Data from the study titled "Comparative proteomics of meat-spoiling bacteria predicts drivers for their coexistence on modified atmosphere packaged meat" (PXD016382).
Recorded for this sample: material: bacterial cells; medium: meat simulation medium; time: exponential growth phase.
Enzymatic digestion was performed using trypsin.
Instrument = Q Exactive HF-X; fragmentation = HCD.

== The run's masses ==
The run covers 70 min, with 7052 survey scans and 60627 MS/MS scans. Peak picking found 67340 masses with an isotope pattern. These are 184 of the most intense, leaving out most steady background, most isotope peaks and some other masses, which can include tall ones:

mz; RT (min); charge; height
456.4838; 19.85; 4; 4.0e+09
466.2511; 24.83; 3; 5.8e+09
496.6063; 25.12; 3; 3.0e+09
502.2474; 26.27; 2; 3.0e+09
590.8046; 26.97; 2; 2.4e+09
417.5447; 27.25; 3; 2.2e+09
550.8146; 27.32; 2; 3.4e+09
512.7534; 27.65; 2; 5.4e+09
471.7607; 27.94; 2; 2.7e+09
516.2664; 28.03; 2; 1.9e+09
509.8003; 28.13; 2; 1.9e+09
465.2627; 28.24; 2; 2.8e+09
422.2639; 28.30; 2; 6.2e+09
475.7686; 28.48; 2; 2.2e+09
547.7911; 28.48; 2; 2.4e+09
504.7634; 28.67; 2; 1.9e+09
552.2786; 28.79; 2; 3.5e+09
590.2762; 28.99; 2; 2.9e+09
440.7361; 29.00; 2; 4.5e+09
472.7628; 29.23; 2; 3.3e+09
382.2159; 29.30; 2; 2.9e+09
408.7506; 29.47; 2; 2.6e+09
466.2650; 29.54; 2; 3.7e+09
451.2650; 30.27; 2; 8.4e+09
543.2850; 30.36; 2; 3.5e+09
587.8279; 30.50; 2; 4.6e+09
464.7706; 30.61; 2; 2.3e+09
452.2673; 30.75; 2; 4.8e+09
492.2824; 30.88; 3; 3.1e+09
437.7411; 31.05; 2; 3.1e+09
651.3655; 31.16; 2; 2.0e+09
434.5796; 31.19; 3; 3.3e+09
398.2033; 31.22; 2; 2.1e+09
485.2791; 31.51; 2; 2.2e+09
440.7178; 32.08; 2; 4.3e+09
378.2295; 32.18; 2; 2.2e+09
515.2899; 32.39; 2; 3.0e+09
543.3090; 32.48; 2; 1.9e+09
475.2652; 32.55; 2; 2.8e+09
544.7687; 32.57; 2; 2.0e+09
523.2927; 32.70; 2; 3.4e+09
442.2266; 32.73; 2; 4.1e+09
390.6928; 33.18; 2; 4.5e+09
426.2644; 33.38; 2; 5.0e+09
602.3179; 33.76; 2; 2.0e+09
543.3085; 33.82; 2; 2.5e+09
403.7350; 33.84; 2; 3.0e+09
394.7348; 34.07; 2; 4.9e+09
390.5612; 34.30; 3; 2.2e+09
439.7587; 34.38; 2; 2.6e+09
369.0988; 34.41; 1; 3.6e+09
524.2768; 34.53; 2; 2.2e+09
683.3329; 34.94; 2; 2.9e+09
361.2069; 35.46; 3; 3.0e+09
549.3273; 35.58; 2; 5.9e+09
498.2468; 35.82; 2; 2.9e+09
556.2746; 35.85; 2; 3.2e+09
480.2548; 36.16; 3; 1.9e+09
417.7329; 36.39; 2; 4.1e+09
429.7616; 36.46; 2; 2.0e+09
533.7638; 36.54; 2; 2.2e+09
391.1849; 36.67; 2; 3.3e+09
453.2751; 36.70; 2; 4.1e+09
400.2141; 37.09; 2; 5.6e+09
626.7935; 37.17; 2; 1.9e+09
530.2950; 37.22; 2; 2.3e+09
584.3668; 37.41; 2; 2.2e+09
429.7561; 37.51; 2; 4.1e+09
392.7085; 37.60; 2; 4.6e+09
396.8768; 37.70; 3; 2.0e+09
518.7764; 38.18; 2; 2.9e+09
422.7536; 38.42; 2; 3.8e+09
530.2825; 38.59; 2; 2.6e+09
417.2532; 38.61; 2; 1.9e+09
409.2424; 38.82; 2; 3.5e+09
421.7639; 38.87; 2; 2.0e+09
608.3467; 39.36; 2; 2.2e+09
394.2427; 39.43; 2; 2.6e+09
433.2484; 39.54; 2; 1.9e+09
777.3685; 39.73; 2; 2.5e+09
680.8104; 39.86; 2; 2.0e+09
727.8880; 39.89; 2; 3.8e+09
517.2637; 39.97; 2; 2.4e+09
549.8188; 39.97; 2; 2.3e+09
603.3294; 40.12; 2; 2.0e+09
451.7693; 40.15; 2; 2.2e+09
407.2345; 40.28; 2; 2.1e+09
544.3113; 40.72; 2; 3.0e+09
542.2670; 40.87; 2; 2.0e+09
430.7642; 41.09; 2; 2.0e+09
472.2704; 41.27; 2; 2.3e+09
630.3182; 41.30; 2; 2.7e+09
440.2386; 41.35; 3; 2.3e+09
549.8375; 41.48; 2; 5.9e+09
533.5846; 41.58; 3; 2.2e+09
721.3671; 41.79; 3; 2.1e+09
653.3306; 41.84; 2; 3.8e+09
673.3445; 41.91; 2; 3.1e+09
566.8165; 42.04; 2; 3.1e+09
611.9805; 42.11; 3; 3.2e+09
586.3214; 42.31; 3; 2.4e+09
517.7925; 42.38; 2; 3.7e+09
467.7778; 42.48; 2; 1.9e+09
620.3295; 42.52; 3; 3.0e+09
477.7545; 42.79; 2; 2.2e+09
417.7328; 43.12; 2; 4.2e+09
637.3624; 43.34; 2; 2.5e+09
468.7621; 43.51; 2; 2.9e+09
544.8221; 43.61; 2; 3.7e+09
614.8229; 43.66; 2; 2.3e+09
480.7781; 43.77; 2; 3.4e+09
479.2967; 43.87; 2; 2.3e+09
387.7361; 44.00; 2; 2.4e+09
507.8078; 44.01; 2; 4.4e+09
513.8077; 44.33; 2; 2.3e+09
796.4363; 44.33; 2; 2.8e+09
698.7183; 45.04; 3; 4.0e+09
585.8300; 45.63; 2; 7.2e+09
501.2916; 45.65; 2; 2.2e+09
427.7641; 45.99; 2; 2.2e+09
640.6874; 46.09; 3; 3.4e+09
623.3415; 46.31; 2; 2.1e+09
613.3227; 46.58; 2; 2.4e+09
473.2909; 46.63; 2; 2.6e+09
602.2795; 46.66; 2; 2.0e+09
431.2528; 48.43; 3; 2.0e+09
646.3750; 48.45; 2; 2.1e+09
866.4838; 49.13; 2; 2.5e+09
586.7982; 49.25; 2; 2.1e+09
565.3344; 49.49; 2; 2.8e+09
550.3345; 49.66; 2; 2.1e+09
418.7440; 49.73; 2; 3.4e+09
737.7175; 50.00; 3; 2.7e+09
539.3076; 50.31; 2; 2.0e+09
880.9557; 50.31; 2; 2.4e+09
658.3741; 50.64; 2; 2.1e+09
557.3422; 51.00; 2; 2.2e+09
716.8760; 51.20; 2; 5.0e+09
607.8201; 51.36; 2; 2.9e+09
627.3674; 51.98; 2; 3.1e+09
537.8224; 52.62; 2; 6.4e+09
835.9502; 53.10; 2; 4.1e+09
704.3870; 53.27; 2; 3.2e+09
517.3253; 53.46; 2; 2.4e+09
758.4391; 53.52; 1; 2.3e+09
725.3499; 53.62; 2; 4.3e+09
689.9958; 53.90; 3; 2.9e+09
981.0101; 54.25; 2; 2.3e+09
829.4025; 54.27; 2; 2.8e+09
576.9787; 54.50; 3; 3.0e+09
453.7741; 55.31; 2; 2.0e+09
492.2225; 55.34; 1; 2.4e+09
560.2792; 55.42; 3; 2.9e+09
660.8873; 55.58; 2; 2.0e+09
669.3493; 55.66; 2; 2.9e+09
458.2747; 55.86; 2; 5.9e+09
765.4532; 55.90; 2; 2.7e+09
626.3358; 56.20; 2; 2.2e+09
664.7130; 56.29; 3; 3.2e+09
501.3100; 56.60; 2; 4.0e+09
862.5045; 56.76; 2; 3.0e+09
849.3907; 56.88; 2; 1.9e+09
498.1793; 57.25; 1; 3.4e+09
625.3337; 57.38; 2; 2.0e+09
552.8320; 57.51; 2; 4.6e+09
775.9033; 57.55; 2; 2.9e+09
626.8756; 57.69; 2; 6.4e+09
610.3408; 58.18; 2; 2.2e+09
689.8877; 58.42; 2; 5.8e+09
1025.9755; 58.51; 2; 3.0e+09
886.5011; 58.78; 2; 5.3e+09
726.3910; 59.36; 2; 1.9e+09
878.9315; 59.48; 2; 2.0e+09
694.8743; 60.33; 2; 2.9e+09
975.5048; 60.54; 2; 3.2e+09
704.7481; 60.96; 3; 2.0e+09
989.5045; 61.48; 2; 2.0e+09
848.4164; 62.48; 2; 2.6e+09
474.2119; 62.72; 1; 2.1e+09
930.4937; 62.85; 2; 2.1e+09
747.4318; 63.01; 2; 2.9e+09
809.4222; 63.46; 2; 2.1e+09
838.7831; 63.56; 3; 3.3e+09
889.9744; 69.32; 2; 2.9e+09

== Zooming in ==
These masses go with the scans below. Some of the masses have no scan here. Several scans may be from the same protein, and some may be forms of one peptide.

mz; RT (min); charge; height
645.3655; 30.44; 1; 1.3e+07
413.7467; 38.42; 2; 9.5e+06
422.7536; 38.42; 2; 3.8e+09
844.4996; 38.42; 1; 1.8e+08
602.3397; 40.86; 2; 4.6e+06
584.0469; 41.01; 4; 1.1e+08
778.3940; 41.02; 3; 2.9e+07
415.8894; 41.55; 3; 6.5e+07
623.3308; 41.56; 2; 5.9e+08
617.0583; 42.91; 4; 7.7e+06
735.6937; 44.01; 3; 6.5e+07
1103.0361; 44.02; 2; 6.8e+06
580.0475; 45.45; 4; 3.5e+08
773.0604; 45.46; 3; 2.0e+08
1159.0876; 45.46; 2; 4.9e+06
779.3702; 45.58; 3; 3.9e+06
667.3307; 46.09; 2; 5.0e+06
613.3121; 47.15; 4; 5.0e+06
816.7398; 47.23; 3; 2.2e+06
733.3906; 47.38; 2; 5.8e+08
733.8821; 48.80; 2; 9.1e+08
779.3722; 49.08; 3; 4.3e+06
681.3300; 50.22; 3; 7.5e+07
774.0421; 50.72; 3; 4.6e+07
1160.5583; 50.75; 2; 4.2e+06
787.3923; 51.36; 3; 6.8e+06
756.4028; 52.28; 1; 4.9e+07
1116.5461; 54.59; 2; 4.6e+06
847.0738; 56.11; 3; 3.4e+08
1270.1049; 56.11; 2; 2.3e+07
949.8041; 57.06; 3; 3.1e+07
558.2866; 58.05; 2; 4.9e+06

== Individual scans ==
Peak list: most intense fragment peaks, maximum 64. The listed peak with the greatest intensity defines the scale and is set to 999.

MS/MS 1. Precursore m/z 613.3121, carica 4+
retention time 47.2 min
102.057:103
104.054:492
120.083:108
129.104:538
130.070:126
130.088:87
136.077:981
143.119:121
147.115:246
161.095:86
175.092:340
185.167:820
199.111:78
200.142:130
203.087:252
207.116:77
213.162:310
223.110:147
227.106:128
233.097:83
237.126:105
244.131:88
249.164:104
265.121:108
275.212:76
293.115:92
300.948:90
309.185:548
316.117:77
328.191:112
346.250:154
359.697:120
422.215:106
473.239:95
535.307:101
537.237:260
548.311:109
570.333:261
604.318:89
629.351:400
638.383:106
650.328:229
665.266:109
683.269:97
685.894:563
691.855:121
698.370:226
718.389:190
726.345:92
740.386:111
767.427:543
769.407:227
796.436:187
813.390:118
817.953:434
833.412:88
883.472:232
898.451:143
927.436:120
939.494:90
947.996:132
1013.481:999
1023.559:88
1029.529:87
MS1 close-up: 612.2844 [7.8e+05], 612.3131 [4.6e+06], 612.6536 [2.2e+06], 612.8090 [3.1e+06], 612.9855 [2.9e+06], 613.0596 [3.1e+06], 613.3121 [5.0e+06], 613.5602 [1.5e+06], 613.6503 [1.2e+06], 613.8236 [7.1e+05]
Likeliest peptide: MATSYEMTYIVRPDLESDAKK with an M+2 precursor (very strong, 99%)
Fragment assignments:
mz,ion
102.057,imm(E)
104.054,imm(M)
129.104,y1-H2O
130.088,y1-NH3
136.077,imm(Y)
147.115,y1
175.092,a2
203.087,b2
275.212,y2
346.250,y3
548.311,y5
629.351,y11++
665.266,b6-H2O
685.894,y12++
767.427,y13++
817.953,y14++
883.472,y15++
947.996,y16++
1029.529,y17++

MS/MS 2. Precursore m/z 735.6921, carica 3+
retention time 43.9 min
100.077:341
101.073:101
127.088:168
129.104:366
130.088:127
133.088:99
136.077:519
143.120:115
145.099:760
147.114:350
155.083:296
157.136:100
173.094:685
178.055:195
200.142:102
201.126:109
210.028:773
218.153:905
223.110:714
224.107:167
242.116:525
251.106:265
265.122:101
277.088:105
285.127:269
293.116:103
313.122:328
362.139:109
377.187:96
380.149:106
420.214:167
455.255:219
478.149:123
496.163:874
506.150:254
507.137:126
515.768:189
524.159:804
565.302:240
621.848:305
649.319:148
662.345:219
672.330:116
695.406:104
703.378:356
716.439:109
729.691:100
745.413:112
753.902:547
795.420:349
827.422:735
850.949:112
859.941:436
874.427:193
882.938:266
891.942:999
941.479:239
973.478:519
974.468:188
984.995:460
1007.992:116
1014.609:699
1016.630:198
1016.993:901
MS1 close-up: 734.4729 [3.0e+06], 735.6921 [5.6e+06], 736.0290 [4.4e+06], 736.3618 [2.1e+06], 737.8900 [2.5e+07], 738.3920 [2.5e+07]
Likeliest peptide: ATSYEM(ox)TYIVRPDLESDAK (very strong, 99%)
Fragment assignments:
mz,ion
129.104,y1-H2O
130.088,y1-NH3
136.077,imm(Y)
145.099,a2
147.114,y1
155.083,b2-H2O
173.094,b2
200.142,y2-H2O
201.126,y2-NH3
218.153,y2
223.110,internal SY-CO
242.116,b3-H2O
251.106,internal SY
265.122,internal TY
277.088,internal EM(ox)
293.116,internal YE
362.139,internal SYE-H2O
380.149,internal SYE
420.214,y4
515.768,y9++
565.302,y10++
621.848,y11++
649.319,y16+++
662.345,y6
703.378,y12++
729.691,precursor-H2O+++
753.902,y13++
795.420,y14-CH4SO++
827.422,y14++
859.941,y15-CH4SO++
874.427,y8
882.938,y15-H2O++
891.942,y15++
941.479,y16-CH4SO++
973.478,y16++
984.995,y17-CH4SO++
1007.992,y17-H2O++
1016.993,y17++

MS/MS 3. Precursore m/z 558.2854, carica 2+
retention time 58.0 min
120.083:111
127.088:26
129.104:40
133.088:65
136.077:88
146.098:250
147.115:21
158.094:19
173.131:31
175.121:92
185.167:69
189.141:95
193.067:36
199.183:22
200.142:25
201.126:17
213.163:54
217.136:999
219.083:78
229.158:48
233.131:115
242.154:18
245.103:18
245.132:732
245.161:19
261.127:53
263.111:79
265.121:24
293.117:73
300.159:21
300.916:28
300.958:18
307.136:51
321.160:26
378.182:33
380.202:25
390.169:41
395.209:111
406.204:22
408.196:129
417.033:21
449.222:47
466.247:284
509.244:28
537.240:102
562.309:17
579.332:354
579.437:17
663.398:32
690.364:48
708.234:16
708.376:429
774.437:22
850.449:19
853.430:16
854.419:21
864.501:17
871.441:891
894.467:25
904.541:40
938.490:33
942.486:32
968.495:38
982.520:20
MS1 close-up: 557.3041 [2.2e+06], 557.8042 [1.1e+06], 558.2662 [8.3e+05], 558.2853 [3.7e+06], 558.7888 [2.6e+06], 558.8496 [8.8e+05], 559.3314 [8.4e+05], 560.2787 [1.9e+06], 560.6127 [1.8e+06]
Likeliest peptide: (+26)-FAYEIAGYR (strong, 85%); or another sequence or form (very weak, 15%)
Fragment assignments:
mz,ion
120.083,imm(F)
136.077,imm(Y)
146.098,a1
158.094,y1-NH3
175.121,y1
217.136,a2
242.154,internal IAG
245.132,b2
265.121,internal YE-CO
293.117,internal YE
321.160,y2-NH3
378.182,y3-NH3
380.202,a3
395.209,y3
406.204,internal YEI
408.196,b3
449.222,y4-NH3
466.247,y4
509.244,a4
537.240,b4
562.309,y5-NH3
579.332,y5
690.364,y6-H2O
708.376,y6
853.430,y7-H2O
854.419,y7-NH3
871.441,y7
942.486,y8

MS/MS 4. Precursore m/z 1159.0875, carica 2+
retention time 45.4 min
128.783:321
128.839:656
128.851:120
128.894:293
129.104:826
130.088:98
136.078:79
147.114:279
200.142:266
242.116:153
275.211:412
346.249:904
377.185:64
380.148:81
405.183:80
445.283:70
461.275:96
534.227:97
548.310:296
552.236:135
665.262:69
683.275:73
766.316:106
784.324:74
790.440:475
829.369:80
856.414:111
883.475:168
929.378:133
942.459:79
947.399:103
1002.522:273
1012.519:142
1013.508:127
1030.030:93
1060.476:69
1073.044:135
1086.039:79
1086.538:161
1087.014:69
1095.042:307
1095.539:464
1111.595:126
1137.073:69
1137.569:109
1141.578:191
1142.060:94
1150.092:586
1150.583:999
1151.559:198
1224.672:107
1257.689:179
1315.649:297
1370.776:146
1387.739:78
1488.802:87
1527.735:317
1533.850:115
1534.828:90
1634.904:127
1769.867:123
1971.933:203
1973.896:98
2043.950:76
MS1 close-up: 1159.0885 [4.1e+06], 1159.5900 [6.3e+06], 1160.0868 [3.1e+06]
Relative to scan 2, this peptide measures about 112.11 Da heavier. Recurring here: that scan's y1. Shifted by that mass, divided by the ion's charge: scan 2's y14++ to 883.475 (y15++ here), y17++ to 1073.044 (y18++ here).
Likeliest peptide: ATSYEMTYIVRPDLESDAKK (very strong, 99%)
Fragment assignments:
mz,ion
129.104,y1-H2O
130.088,y1-NH3
136.078,imm(Y)
147.114,y1
200.142,internal AK
242.116,b3-H2O
275.211,y2
346.249,y3
380.148,internal SYE
405.183,b4-H2O
461.275,y4
534.227,b5-H2O
548.310,y5
552.236,b5
665.262,b6-H2O
683.275,b6
766.316,b7-H2O
784.324,b7
790.440,y7
883.475,y15++
929.378,b8-H2O
947.399,b8
1002.522,y9
1060.476,b9
1073.044,y18++
1086.039,b19++
1086.538,b19++ 13C
1150.092,precursor-H2O++
1150.583,precursor-NH3++
1257.689,y11
1315.649,b11
1370.776,y12
1527.735,b13
1533.850,y13
1634.904,y14
1769.867,b15
1971.933,b17

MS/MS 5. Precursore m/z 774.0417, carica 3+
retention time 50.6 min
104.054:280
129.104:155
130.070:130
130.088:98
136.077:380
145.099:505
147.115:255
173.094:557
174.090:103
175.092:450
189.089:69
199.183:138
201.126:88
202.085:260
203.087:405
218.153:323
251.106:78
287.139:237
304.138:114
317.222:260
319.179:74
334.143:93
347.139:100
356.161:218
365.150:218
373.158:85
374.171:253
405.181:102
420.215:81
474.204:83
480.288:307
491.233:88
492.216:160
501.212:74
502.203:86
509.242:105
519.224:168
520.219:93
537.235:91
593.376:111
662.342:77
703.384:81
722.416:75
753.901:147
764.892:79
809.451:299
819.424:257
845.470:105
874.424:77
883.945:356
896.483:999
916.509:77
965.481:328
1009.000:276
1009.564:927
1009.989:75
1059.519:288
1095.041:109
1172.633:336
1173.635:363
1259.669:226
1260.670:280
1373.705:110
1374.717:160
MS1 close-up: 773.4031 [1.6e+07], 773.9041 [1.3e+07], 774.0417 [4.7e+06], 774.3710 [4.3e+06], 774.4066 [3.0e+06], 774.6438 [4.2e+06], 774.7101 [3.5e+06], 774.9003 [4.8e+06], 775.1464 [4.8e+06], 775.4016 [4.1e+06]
Compared with scan 2, the neutral mass is about 115.05 Da heavier. Shared peaks include that scan's y1, y2, y4, y6, y8, y12++ and y13++.
Likeliest peptide: MATSYEMTYIVRPDLESDAK (very strong, 99%)
Fragment assignments:
mz,ion
104.054,imm(M)
129.104,y1-H2O
130.088,y1-NH3
136.077,imm(Y)
147.115,y1
175.092,a2
201.126,y2-NH3
203.087,b2
218.153,y2
304.138,b3
373.158,b4-H2O
420.215,y4
662.342,y6
703.384,y12++
753.901,y13++
819.424,y14++
874.424,y8
883.945,y15++
965.481,y16++
1009.000,y17++
1059.519,y18++
1095.041,y19++
Probable co-eluting peptide: TANSYLSSEIYGLK, 2+, precursor 773.40. Ions: b2 173.094, b3 287.139, y3 317.222, b4 374.171, y4 480.288, b5 537.235, y5 593.376, y6 722.416, y7 809.451, y8 896.483, y9 1009.564, y10 1172.633, y11 1259.669, y12 1373.705

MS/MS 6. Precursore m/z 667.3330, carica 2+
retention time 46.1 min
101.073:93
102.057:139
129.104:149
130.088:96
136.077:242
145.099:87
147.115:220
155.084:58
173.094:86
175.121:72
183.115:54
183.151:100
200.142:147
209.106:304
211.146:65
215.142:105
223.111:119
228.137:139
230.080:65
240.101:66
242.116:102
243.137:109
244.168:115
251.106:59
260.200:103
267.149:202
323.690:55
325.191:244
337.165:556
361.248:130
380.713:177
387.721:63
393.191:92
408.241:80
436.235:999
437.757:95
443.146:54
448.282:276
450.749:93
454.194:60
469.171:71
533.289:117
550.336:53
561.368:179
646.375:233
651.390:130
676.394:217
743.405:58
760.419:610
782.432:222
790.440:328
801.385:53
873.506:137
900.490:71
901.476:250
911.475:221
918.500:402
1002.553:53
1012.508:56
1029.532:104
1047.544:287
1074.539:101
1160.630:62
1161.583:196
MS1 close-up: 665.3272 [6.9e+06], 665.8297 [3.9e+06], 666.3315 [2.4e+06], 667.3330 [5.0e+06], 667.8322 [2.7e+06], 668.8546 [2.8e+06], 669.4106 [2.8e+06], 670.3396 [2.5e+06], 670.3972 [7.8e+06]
Likeliest peptide: ATSYEMTYIVR (very strong, 99%)
Fragment assignments:
mz,ion
102.057,imm(E)
136.077,imm(Y)
145.099,a2
155.084,b2-H2O
173.094,b2
175.121,y1
242.116,b3-H2O
550.336,y4
651.390,y5
782.432,y6
911.475,y7
1074.539,y8
1161.583,y9

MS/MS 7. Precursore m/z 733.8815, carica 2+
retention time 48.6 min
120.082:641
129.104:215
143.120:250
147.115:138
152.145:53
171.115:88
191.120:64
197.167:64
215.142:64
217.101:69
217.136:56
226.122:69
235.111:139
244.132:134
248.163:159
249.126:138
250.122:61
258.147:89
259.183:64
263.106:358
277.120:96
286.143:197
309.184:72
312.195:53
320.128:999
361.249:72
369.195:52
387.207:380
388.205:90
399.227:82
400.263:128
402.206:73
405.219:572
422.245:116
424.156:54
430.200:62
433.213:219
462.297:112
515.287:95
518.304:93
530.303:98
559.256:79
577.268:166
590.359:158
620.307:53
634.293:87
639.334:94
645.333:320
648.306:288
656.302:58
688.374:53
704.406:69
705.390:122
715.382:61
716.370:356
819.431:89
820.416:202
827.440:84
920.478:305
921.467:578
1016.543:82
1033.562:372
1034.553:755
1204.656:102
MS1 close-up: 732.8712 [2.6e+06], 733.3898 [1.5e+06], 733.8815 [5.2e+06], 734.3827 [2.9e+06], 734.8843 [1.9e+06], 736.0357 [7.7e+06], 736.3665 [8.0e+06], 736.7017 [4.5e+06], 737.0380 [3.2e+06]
Likeliest peptide: FDGILTDN(deam)GATITK (very strong, 98%)
Fragment assignments:
mz,ion
120.082,imm(F)
129.104,y1-H2O
143.120,internal GI-CO
147.115,y1
171.115,internal GI
215.142,internal LT
235.111,a2
248.163,y2
263.106,b2
286.143,internal DGI
320.128,b3
361.249,y3
399.227,internal DGIL
405.219,a4
433.213,b4
462.297,y4
590.359,y6
705.390,y7
820.416,y8
921.467,y9
1016.543,y10-H2O
1034.553,y10
1204.656,y12

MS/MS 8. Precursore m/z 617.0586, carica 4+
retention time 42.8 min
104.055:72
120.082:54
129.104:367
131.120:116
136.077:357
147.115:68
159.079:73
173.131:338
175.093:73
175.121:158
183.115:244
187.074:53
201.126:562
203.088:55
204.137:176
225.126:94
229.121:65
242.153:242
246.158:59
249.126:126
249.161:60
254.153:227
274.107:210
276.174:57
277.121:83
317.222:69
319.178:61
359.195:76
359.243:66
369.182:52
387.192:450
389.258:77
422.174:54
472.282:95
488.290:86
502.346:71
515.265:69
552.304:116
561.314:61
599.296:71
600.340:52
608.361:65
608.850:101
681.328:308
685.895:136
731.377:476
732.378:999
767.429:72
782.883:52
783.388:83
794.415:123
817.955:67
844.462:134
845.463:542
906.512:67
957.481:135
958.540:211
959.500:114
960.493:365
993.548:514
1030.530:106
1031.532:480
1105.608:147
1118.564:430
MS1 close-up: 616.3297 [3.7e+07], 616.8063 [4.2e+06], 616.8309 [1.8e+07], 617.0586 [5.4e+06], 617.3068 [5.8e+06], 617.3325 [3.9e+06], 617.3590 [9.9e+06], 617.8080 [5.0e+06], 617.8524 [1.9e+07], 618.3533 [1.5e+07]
Likeliest peptide: MATSYEM(ox)TYIVRPDLESDAKK with an M+1 precursor (moderate, 75%); or another sequence or form (very weak, 25%)
Fragment assignments:
mz,ion
104.055,imm(M)
129.104,y1-H2O
136.077,imm(Y)
147.115,y1
175.093,a2
203.088,b2
685.895,y12++
767.429,y13++
817.955,y14++

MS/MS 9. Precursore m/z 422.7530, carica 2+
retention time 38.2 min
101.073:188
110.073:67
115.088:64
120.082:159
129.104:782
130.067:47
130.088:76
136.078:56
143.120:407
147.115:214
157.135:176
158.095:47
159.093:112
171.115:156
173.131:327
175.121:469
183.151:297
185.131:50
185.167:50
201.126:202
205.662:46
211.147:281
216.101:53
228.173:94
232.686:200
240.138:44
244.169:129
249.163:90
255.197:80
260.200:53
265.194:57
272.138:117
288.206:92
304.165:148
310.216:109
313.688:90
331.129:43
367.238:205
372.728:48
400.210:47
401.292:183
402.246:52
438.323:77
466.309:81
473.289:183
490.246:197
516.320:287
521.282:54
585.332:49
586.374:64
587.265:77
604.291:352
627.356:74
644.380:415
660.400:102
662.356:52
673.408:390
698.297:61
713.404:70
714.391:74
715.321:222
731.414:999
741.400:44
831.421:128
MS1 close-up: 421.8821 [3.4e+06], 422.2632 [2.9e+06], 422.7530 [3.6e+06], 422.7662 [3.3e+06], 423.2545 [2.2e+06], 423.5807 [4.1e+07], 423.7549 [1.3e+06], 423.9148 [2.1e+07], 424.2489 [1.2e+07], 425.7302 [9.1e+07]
Likeliest peptide: ISQDILR (very strong, 99%)
Fragment assignments:
mz,ion
101.073,imm(Q)
158.095,y1-NH3
173.131,a2
175.121,y1
201.126,b2
288.206,y2
313.688,y5-H2O++
331.129,internal SQD
401.292,y3
516.320,y4
627.356,y5-NH3
644.380,y5
713.404,y6-H2O
714.391,y6-NH3
731.414,y6

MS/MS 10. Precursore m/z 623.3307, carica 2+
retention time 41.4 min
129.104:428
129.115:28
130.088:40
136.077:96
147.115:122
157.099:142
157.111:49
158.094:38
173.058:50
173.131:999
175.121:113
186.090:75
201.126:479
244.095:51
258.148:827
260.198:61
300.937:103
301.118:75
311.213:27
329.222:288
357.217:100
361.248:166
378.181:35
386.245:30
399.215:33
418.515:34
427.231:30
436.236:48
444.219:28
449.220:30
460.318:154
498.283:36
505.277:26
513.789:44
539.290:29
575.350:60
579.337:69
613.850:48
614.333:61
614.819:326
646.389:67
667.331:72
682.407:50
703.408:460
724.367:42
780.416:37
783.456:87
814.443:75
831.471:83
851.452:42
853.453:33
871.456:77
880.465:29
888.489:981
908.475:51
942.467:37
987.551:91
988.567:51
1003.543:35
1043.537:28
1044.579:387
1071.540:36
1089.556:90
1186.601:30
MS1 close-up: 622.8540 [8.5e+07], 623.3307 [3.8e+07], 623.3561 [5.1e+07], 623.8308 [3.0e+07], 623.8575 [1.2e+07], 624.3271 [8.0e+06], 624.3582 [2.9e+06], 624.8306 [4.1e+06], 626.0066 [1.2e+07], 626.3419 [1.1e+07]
Against scan 3, this peptide measures about 130.09 Da heavier. The peaks in common include that scan's y1 and y5. Moved by the same mass: scan 3's b4 to 667.331 (b5 here).
Likeliest peptide: RFAYEIAGYR (strong, 90%)
Fragment assignments:
mz,ion
129.115,a1
136.077,imm(Y)
157.111,y1-H2O
158.094,y1-NH3
175.121,y1
378.181,y3-NH3
449.220,y4-NH3
579.337,y5
614.819,precursor-NH3++
667.331,b5
780.416,b6
851.452,b7
908.475,b8
1071.540,b9
1089.556,y9

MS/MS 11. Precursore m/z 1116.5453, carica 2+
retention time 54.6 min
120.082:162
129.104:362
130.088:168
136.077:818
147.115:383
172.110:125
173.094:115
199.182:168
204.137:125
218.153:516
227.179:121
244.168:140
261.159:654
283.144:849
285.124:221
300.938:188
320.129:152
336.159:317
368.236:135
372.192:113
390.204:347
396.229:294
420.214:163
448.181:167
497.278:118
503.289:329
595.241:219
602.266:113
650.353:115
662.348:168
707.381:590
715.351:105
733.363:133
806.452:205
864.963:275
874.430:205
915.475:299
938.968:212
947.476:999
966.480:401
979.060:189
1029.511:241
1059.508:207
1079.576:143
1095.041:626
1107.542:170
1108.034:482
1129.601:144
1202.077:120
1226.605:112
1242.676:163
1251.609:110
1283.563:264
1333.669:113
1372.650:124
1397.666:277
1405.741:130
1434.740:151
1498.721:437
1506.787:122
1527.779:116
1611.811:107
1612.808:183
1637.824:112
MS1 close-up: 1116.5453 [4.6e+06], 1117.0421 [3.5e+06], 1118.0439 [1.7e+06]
Compared with scan 2, this peptide measures about 27.02 Da heavier. The peaks in common include that scan's y1, y2, y4, y6 and y8.
Likeliest peptide: (carb)-ATSYEMTYIVRPDLESDAK (moderate, 80%); or another sequence or form (very weak, 20%)
Fragment assignments:
mz,ion
129.104,y1-H2O
130.088,y1-NH3
136.077,imm(Y)
147.115,y1
218.153,y2
285.124,b3-H2O
420.214,y4
448.181,b4-H2O
595.241,b5
662.348,y6
874.430,y8
1059.508,y18++
1107.542,precursor-H2O++
1108.034,precursor-NH3++
1129.601,y10
1242.676,y11
1405.741,y12
1506.787,y13
1637.824,y14

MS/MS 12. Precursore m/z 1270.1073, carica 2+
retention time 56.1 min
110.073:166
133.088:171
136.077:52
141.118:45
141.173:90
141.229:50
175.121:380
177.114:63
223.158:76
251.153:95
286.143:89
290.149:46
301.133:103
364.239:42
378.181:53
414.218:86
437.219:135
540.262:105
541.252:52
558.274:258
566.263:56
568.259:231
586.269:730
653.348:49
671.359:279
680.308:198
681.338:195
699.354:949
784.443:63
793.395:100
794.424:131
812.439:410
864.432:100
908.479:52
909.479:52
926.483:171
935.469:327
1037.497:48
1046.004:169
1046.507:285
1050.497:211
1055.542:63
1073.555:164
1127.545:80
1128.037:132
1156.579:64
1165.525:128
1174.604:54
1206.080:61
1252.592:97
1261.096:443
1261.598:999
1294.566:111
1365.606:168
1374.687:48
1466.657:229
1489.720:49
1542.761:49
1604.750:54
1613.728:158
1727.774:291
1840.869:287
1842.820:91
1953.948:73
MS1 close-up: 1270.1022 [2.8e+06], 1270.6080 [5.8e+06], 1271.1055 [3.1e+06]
Likeliest peptide: EGVYHIINFTAEDDAAINEFDR (very strong, 99%)
Fragment assignments:
mz,ion
110.073,imm(H)
136.077,imm(Y)
175.121,y1
223.158,internal HI-CO
251.153,internal HI
286.143,b3
290.149,y2
301.133,internal YH
364.239,internal HII
414.218,internal YHI
437.219,y3
558.274,a5
566.263,y4
568.259,b5-H2O
586.269,b5
671.359,a6
680.308,y5
681.338,b6-H2O
699.354,b6
784.443,a7
793.395,y6
794.424,b7-H2O
812.439,b7
864.432,y7
908.479,b8-H2O
909.479,b8-H2O 13C
926.483,b8
935.469,y8
1037.497,y18-NH3++
1046.004,y18++
1046.507,y18++ 13C
1050.497,y9
1055.542,b9-H2O
1073.555,b9
1127.545,y19++
1128.037,y19++ 13C
1165.525,y10
1174.604,b10
1261.096,precursor-H2O++
1261.598,precursor-NH3++
1294.566,y11
1365.606,y12
1374.687,b12
1466.657,y13
1489.720,b13
1604.750,b14
1613.728,y14
1727.774,y15
1840.869,y16
1953.948,y17

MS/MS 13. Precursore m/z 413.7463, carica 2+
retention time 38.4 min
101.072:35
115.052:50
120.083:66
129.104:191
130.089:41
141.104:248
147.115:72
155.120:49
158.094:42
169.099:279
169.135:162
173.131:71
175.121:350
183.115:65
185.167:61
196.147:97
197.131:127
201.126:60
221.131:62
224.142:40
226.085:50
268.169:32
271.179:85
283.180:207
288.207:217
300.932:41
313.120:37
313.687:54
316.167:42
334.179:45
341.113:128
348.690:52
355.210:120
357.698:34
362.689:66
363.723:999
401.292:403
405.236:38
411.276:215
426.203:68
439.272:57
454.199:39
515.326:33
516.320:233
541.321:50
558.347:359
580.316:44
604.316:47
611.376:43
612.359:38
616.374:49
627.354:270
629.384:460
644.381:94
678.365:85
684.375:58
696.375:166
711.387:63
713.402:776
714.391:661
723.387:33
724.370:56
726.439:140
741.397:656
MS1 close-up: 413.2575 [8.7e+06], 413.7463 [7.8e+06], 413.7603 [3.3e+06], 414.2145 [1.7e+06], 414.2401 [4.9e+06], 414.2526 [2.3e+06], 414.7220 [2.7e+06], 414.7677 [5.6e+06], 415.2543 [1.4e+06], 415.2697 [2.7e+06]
Against scan 9, the neutral mass is about 18.01 Da lighter. Shared peaks include scan 9's y1, y2, y3, y4 and y5. Moved by the same mass: scan 9's b2 to 183.115, y6 to 713.402.
Likeliest peptide: IS(-h2o)QDILR (strong, 90%)
Fragment assignments:
mz,ion
101.072,imm(Q)
155.120,a2
158.094,y1-NH3
175.121,y1
183.115,b2
271.179,y2-NH3
283.180,a3
288.207,y2
313.120,internal S(-h2o)QD
313.687,y5-H2O++
348.690,y6-NH3++
401.292,y3
405.236,precursor-NH3++
426.203,b4
516.320,y4
627.354,y5-NH3
644.381,y5
696.375,y6-NH3
713.402,y6

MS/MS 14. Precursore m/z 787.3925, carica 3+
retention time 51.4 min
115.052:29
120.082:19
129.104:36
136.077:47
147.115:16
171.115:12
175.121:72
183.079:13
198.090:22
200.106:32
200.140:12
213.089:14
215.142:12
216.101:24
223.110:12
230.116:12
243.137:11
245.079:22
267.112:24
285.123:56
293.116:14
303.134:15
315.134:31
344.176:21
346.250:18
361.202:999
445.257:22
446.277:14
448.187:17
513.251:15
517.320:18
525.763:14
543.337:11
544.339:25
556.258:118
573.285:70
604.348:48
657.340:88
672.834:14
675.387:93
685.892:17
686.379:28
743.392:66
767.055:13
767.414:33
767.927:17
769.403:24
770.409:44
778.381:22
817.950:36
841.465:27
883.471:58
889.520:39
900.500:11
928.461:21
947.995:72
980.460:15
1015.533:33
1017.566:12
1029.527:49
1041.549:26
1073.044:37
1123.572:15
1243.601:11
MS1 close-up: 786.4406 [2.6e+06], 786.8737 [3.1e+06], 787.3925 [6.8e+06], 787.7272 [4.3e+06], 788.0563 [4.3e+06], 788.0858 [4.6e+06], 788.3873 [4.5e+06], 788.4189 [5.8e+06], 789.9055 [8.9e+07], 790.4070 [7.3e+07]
Relative to scan 4, the neutral mass is about 43.00 Da heavier. Recurring here: scan 4's y1, y3, y15++ and y18++.
Likeliest peptide: (carb)-ATSYEMTYIVRPDLESDAKK (strong, 85%); or another sequence or form (very weak, 15%)
Fragment assignments:
mz,ion
115.052,b1
129.104,y1-H2O
136.077,imm(Y)
147.115,y1
198.090,b2-H2O
216.101,b2
285.123,b3-H2O
303.134,b3
346.250,y3
448.187,b4-H2O
685.892,y12++
817.950,y14++
883.471,y15++
947.995,y16++
1029.527,y17++
1073.044,y18++
1123.572,y19++

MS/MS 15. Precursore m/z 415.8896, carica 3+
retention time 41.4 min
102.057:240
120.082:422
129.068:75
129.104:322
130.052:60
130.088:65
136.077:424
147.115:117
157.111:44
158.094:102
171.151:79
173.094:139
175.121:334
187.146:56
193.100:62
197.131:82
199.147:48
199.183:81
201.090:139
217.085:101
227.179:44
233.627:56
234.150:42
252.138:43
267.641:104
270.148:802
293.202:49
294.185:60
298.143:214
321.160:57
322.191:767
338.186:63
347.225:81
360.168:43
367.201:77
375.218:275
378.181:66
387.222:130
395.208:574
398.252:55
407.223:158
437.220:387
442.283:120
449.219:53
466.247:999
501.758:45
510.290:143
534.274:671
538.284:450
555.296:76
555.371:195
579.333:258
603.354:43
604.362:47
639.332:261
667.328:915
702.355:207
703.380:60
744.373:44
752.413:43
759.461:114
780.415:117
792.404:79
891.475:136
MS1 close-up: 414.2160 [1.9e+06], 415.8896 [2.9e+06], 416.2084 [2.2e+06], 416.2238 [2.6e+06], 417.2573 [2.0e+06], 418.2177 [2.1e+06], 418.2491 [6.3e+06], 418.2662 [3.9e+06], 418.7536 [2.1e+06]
Same neutral mass as scan 10, in a different charge state and at about the same time. Shared peaks include that scan's b5, b6, y1 and y5.
Likeliest peptide: RFAYEIAGYR (very strong, 99%)
Fragment assignments:
mz,ion
102.057,imm(E)
120.082,imm(F)
129.068,internal AG
136.077,imm(Y)
157.111,y1-H2O
158.094,y1-NH3
175.121,y1
233.627,y4++
321.160,y2-NH3
338.186,y2
347.225,a3
375.218,b3
378.181,y3-NH3
395.208,y3
449.219,y4-NH3
466.247,y4
510.290,a4
538.284,b4
579.333,y5
639.332,a5
667.328,b5
780.415,b6

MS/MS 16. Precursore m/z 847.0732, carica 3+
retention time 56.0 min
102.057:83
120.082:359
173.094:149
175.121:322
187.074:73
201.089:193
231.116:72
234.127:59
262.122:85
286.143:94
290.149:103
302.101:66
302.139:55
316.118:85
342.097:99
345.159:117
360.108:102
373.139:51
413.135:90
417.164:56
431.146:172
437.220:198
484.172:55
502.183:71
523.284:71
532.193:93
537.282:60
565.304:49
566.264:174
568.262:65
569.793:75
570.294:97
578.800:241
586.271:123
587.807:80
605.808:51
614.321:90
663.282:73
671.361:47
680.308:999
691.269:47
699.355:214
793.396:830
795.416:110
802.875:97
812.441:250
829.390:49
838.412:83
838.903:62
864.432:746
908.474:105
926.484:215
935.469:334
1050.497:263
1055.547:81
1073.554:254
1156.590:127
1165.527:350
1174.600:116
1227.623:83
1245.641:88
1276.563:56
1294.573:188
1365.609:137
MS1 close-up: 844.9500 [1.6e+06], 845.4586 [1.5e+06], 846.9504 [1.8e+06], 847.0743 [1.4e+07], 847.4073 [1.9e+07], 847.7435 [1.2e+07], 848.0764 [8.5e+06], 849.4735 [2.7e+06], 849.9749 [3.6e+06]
Same neutral mass as scan 12, at another charge and at about the same time. The peaks in common include scan 12's y5, y6, y7, y8, y9, y10, y11 and y12.
Likeliest peptide: EGVYHIINFTAEDDAAINEFDR (very strong, 99%)
Fragment assignments:
mz,ion
102.057,a1
120.082,imm(F)
173.094,internal TA
175.121,y1
187.074,b2
201.089,internal AE
234.127,internal NF-CO
262.122,internal NF
286.143,b3
290.149,y2
302.101,internal DDA
302.139,internal TAE
316.118,internal AED
342.097,internal EDD-H2O
360.108,internal EDD
373.139,internal DDAA
417.164,internal TAED
431.146,internal AEDD
437.220,y3
537.282,b9++
566.264,y4
568.262,b5-H2O
578.800,b10-H2O++
586.271,b5
587.807,b10++
614.321,b11-H2O++
663.282,y5-NH3
671.361,a6
680.308,y5
699.355,b6
793.396,y6
802.875,b14++
812.441,b7
829.390,b15-H2O++
864.432,y7
908.474,b8-H2O
926.484,b8
935.469,y8
1050.497,y9
1055.547,b9-H2O
1073.554,b9
1156.590,b10-H2O
1165.527,y10
1174.600,b10
1227.623,b11-H2O
1245.641,b11
1276.563,y11-H2O
1294.573,y11
1365.609,y12

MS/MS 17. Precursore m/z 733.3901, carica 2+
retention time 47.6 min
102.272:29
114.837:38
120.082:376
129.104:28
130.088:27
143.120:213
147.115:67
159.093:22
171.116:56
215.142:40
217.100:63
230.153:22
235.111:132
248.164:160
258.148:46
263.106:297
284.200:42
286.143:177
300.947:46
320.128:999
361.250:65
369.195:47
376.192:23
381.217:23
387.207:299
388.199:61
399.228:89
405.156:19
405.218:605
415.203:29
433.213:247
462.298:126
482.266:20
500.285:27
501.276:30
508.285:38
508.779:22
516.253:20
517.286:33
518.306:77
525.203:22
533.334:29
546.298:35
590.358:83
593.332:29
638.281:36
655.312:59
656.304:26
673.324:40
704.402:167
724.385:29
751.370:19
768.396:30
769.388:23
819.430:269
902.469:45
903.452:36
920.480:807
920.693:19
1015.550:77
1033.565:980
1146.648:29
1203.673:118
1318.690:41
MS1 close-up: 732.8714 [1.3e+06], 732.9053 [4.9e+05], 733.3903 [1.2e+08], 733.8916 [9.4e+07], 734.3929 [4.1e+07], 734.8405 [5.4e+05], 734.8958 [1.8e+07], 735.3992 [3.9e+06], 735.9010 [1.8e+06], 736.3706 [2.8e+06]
Relative to scan 7, the neutral mass is about 0.98 Da lighter. Recurring here: scan 7's b2, b3, b4, y1, y2, y3, y4 and y6. Moved by the same mass: that scan's y7 to 704.402, y8 to 819.430, y9 to 920.480, y10 to 1033.565, y12 to 1203.673.
Likeliest peptide: FDGILTDNGATITK (very strong, 99%)
Fragment assignments:
mz,ion
120.082,imm(F)
129.104,y1-H2O
130.088,y1-NH3
143.120,internal GI-CO
147.115,y1
171.116,internal GI
215.142,internal LT
230.153,y2-H2O
235.111,a2
248.164,y2
263.106,b2
284.200,internal GIL
286.143,internal DGI
320.128,b3
361.250,y3
399.228,internal DGIL
405.218,a4
415.203,b4-H2O
433.213,b4
462.298,y4
508.285,y10-H2O++
517.286,y10++
518.306,a5
533.334,y5
546.298,b5
590.358,y6
593.332,y12-H2O++
704.402,y7
724.385,precursor-H2O++
819.430,y8
902.469,y9-H2O
903.452,y9-NH3
920.480,y9
1015.550,y10-H2O
1033.565,y10
1146.648,y11
1203.673,y12
1318.690,y13

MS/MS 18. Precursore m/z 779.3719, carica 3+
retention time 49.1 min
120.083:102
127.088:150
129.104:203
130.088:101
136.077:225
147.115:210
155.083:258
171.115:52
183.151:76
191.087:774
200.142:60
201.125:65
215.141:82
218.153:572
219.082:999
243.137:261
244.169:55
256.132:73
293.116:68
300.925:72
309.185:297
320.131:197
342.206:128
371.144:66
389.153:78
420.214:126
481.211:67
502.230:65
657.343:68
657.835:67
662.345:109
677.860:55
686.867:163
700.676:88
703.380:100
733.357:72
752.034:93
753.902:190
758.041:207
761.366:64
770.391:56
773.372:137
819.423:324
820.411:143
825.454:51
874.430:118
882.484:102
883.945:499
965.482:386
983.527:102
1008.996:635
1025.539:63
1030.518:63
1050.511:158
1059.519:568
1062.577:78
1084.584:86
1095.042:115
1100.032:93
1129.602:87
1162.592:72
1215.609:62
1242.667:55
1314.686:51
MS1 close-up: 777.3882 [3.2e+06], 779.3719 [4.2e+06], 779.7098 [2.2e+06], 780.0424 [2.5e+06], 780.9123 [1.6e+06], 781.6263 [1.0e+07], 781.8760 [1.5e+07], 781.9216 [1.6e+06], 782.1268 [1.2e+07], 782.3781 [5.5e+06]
Against scan 5, the neutral mass is about 15.99 Da heavier. The peaks in common include scan 5's y12++, y13++, y14++, y15++, y16++, y17++, y18++ and y19++. Shifted by that mass: scan 5's b2 to 219.082, b3 to 320.131.
Likeliest peptide: M(ox)ATSYEMTYIVRPDLESDAK (very strong, 99%)
Fragment assignments:
mz,ion
129.104,y1-H2O
130.088,y1-NH3
136.077,imm(Y)
147.115,y1
155.083,b2-CH4SO
191.087,a2
200.142,y2-H2O
201.125,y2-NH3
215.141,internal LE-CO
218.153,y2
219.082,b2
243.137,internal LE
256.132,b3-CH4SO
293.116,internal YE
320.131,b3
389.153,b4-H2O
420.214,y4
662.345,y6
703.380,y12++
753.902,y13++
758.041,precursor-CH4SO+++
773.372,precursor-H2O+++
819.423,y14++
874.430,y8
883.945,y15++
965.482,y16++
1008.996,y17++
1050.511,y18-H2O++
1059.519,y18++
1095.042,y19++
1129.602,y10

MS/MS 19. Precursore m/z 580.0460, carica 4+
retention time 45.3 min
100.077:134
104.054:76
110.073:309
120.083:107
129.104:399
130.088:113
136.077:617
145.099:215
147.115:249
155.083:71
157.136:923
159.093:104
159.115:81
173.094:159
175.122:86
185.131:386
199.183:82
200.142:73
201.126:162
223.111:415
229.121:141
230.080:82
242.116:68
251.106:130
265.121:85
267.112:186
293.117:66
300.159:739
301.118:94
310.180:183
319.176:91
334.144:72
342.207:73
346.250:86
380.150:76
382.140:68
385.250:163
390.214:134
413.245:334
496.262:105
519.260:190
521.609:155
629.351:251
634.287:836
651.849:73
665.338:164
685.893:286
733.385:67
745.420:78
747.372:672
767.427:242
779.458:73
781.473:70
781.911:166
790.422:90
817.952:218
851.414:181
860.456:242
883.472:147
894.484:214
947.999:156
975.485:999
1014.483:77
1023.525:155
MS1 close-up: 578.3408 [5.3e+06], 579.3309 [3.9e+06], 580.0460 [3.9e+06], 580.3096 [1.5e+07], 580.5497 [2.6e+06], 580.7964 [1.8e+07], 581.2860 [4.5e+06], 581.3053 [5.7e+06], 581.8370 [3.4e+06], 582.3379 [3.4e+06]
The same neutral mass as scan 4, in a different charge state and at about the same time. Shared peaks include scan 4's y1, y3 and y15++.
Likeliest peptide: ATSYEMTYIVRPDLESDAKK (very strong, 99%)
Fragment assignments:
mz,ion
104.054,imm(M)
129.104,y1-H2O
130.088,y1-NH3
136.077,imm(Y)
145.099,a2
147.115,y1
155.083,b2-H2O
173.094,b2
242.116,b3-H2O
346.250,y3
380.150,internal SYE
629.351,y11++
685.893,y12++
767.427,y13++
817.952,y14++
883.472,y15++
947.999,y16++
Probable co-eluting peptide: AIDLIDEAGSR, 2+, precursor 580.31. Ions: y1 175.122, b2 185.131, b3 300.159, y3 319.176, y4 390.214, b4 413.245, y5 519.260, y6 634.287, y7 747.372, y8 860.456, y9 975.485

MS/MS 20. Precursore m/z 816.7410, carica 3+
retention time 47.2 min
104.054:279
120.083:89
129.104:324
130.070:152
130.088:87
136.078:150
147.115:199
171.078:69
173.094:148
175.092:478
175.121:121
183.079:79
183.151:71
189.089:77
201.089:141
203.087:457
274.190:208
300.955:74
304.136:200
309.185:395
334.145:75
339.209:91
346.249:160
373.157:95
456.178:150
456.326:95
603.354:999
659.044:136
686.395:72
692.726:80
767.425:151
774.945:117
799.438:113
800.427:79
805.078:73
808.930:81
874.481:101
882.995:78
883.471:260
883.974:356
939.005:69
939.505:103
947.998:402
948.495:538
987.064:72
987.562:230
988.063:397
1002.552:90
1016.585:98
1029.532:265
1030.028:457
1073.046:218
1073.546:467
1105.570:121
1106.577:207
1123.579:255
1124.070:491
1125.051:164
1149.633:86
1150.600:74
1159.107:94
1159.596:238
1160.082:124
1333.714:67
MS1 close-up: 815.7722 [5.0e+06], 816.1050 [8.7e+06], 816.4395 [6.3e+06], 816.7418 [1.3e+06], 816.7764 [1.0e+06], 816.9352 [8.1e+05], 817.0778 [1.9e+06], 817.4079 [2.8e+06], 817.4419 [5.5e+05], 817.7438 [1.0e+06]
Against scan 5, this peptide measures about 128.10 Da heavier. Shared peaks include scan 5's b2, b3 and y1. Moved by the same mass, divided by the ion's charge: that scan's y2 to 346.249 (y3 here), y12++ to 767.425 (y13++ here), y14++ to 883.471 (y15++ here), y15++ to 947.998 (y16++ here), y16++ to 1029.532 (y17++ here).
Likeliest peptide: MATSYEMTYIVRPDLESDAKK (strong, 90%)
Fragment assignments:
mz,ion
104.054,imm(M)
129.104,y1-H2O
130.088,y1-NH3
136.078,imm(Y)
147.115,y1
175.092,a2
203.087,b2
304.136,b3
346.249,y3
373.157,b4-H2O
767.425,y13++
883.471,y15++
883.974,y15++ 13C
947.998,y16++
948.495,y16++ 13C
1029.532,y17++
1030.028,y17++ 13C
1073.046,y18++
1073.546,y18++ 13C

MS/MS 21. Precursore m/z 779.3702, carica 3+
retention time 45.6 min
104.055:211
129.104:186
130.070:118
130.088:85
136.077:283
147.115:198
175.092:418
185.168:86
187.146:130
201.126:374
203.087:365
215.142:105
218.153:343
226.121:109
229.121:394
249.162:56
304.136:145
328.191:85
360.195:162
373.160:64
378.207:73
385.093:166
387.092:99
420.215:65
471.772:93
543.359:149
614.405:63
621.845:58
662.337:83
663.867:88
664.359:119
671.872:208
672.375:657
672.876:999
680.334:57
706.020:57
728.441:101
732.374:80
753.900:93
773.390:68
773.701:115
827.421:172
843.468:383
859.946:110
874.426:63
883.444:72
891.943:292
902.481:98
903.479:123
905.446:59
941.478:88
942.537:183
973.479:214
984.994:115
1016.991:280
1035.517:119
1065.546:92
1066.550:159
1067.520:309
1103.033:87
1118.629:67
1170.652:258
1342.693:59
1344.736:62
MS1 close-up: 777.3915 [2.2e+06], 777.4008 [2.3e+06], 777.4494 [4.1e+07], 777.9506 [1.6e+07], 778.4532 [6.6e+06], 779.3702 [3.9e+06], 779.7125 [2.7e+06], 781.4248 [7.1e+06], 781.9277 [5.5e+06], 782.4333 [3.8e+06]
The same precursor as scan 18, but 3 min earlier. A modification may sit on another residue here, which would move the fragments between the two sites. Shared peaks include scan 18's y1, y2, y4, y6, y8 and y13++.
Likeliest peptide: MATSYEM(ox)TYIVRPDLESDAK (strong, 90%)
Fragment assignments:
mz,ion
104.055,imm(M)
129.104,y1-H2O
130.088,y1-NH3
136.077,imm(Y)
147.115,y1
175.092,a2
201.126,y2-NH3
203.087,b2
218.153,y2
304.136,b3
360.195,internal TYI-H2O
373.160,b4-H2O
378.207,internal TYI
420.215,y4
621.845,y11++
662.337,y6
753.900,y13++
773.701,precursor-NH3+++
827.421,y14++
859.946,y15-CH4SO++
874.426,y8
891.943,y15++
941.478,y16-CH4SO++
973.479,y16++
984.994,y17-CH4SO++
1016.991,y17++
1035.517,y18-CH4SO++
1067.520,y18++
1103.033,y19++

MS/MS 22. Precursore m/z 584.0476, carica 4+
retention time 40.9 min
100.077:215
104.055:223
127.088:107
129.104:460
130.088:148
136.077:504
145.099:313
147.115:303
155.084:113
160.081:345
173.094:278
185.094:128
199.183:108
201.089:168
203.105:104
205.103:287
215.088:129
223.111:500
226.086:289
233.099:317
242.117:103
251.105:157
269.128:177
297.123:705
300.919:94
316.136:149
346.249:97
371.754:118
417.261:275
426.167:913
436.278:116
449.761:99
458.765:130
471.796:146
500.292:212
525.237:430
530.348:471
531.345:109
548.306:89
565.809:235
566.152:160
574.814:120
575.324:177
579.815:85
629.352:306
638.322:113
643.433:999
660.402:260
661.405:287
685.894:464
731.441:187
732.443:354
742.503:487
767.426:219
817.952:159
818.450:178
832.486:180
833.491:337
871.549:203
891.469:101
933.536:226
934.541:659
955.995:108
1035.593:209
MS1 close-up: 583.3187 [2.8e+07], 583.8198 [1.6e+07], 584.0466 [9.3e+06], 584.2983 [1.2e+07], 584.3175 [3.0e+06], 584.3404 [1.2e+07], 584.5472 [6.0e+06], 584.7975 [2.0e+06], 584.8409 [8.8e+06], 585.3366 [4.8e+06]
Relative to scan 4, the neutral mass is about 16.00 Da heavier. Shared peaks include that scan's y1, y3 and y5. Moved by the same mass, divided by the ion's charge: scan 4's y15++ to 891.469.
Likeliest peptide: ATSYEM(ox)TYIVRPDLESDAKK (very strong, 99%)
Fragment assignments:
mz,ion
104.055,imm(M)
129.104,y1-H2O
130.088,y1-NH3
136.077,imm(Y)
145.099,a2
147.115,y1
155.084,b2-H2O
173.094,b2
242.117,b3-H2O
346.249,y3
548.306,y5
579.815,y10++
629.352,y11++
685.894,y12++
767.426,y13++
817.952,y14++
818.450,y14++ 13C
891.469,y15++
955.995,y16++

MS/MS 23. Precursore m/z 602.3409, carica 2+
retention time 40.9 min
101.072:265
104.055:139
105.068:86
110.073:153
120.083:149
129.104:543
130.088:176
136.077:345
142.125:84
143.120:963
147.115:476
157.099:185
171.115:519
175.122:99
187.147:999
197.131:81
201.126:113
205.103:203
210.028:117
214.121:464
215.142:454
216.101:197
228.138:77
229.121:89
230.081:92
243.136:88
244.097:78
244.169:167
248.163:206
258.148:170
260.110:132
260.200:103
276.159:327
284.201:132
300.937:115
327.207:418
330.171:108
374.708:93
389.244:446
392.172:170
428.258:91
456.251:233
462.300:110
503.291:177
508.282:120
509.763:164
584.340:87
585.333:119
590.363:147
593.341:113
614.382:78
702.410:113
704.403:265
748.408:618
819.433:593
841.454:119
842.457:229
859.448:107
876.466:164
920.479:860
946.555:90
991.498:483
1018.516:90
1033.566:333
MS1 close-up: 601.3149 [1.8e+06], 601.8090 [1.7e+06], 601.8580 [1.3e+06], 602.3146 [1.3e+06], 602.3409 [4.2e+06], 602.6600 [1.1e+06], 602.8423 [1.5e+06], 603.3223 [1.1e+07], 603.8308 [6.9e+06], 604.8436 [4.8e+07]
Compared with scan 17, this peptide measures about 262.10 Da lighter. Recurring here: scan 17's y1, y2, y4, y6, y7, y8, y9 and y10. Moved by the same mass: scan 17's b4 to 171.115 (b2 here), b5 to 284.201 (b3 here).
Likeliest peptide: GILTDNGATITK (very strong, 99%)
Fragment assignments:
mz,ion
129.104,y1-H2O
130.088,y1-NH3
143.120,a2
147.115,y1
171.115,b2
248.163,y2
284.201,b3
330.171,internal LTD
462.300,y4
508.282,y10-H2O++
590.363,y6
593.341,precursor-H2O++
704.403,y7
819.433,y8
920.479,y9
1033.566,y10

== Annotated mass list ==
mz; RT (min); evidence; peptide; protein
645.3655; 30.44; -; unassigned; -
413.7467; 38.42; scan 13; IS(-h2o)QDILR; rpsF
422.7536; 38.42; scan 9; ISQDILR; rpsF
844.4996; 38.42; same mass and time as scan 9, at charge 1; ISQDILR; rpsF
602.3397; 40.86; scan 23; GILTDNGATITK; rpsF
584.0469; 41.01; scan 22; ATSYEM(ox)TYIVRPDLESDAKK; rpsF
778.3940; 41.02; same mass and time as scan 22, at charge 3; ATSYEM(ox)TYIVRPDLESDAKK; rpsF
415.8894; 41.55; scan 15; RFAYEIAGYR; rpsF
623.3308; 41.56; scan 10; RFAYEIAGYR; rpsF
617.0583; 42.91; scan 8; MATSYEM(ox)TYIVRPDLESDAKK with an M+1 precursor (uncertain); rpsF, if the peptide is right
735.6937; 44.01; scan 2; ATSYEM(ox)TYIVRPDLESDAK; rpsF
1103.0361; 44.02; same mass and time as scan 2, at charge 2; ATSYEM(ox)TYIVRPDLESDAK; rpsF
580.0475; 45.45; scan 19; ATSYEMTYIVRPDLESDAKK; rpsF
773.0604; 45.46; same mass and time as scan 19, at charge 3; ATSYEMTYIVRPDLESDAKK; rpsF
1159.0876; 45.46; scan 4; ATSYEMTYIVRPDLESDAKK; rpsF
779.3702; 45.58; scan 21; MATSYEM(ox)TYIVRPDLESDAK; rpsF
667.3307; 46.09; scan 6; ATSYEMTYIVR; rpsF
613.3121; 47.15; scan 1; MATSYEMTYIVRPDLESDAKK with an M+2 precursor; rpsF
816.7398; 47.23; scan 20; MATSYEMTYIVRPDLESDAKK; rpsF
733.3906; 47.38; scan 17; FDGILTDNGATITK; rpsF
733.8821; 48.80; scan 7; FDGILTDN(deam)GATITK; rpsF
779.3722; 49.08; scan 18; M(ox)ATSYEMTYIVRPDLESDAK; rpsF
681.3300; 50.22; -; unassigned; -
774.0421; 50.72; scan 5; MATSYEMTYIVRPDLESDAK; rpsF
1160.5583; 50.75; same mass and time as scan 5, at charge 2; MATSYEMTYIVRPDLESDAK; rpsF
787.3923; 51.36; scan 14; (carb)-ATSYEMTYIVRPDLESDAKK; rpsF
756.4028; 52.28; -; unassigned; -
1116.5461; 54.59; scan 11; (carb)-ATSYEMTYIVRPDLESDAK (uncertain); rpsF, if the peptide is right
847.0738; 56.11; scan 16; EGVYHIINFTAEDDAAINEFDR; rpsF
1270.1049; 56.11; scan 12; EGVYHIINFTAEDDAAINEFDR; rpsF
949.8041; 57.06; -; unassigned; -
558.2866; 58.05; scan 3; (+26)-FAYEIAGYR; rpsF

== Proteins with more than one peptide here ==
- Scans 1, 2, 3, 4, 5, 6, 7, 9, 10, 12, 13, 14, 15, 16, 17, 18, 19, 20, 21, 22 and 23: 11 peptides of Small ribosomal subunit protein bS6 (rpsF, A0AB35G1K2). These scans cover residues 1-21, 27-40, 48-79 and 83-89 of its 98 residues. Scans 8 and 11 may belong here too.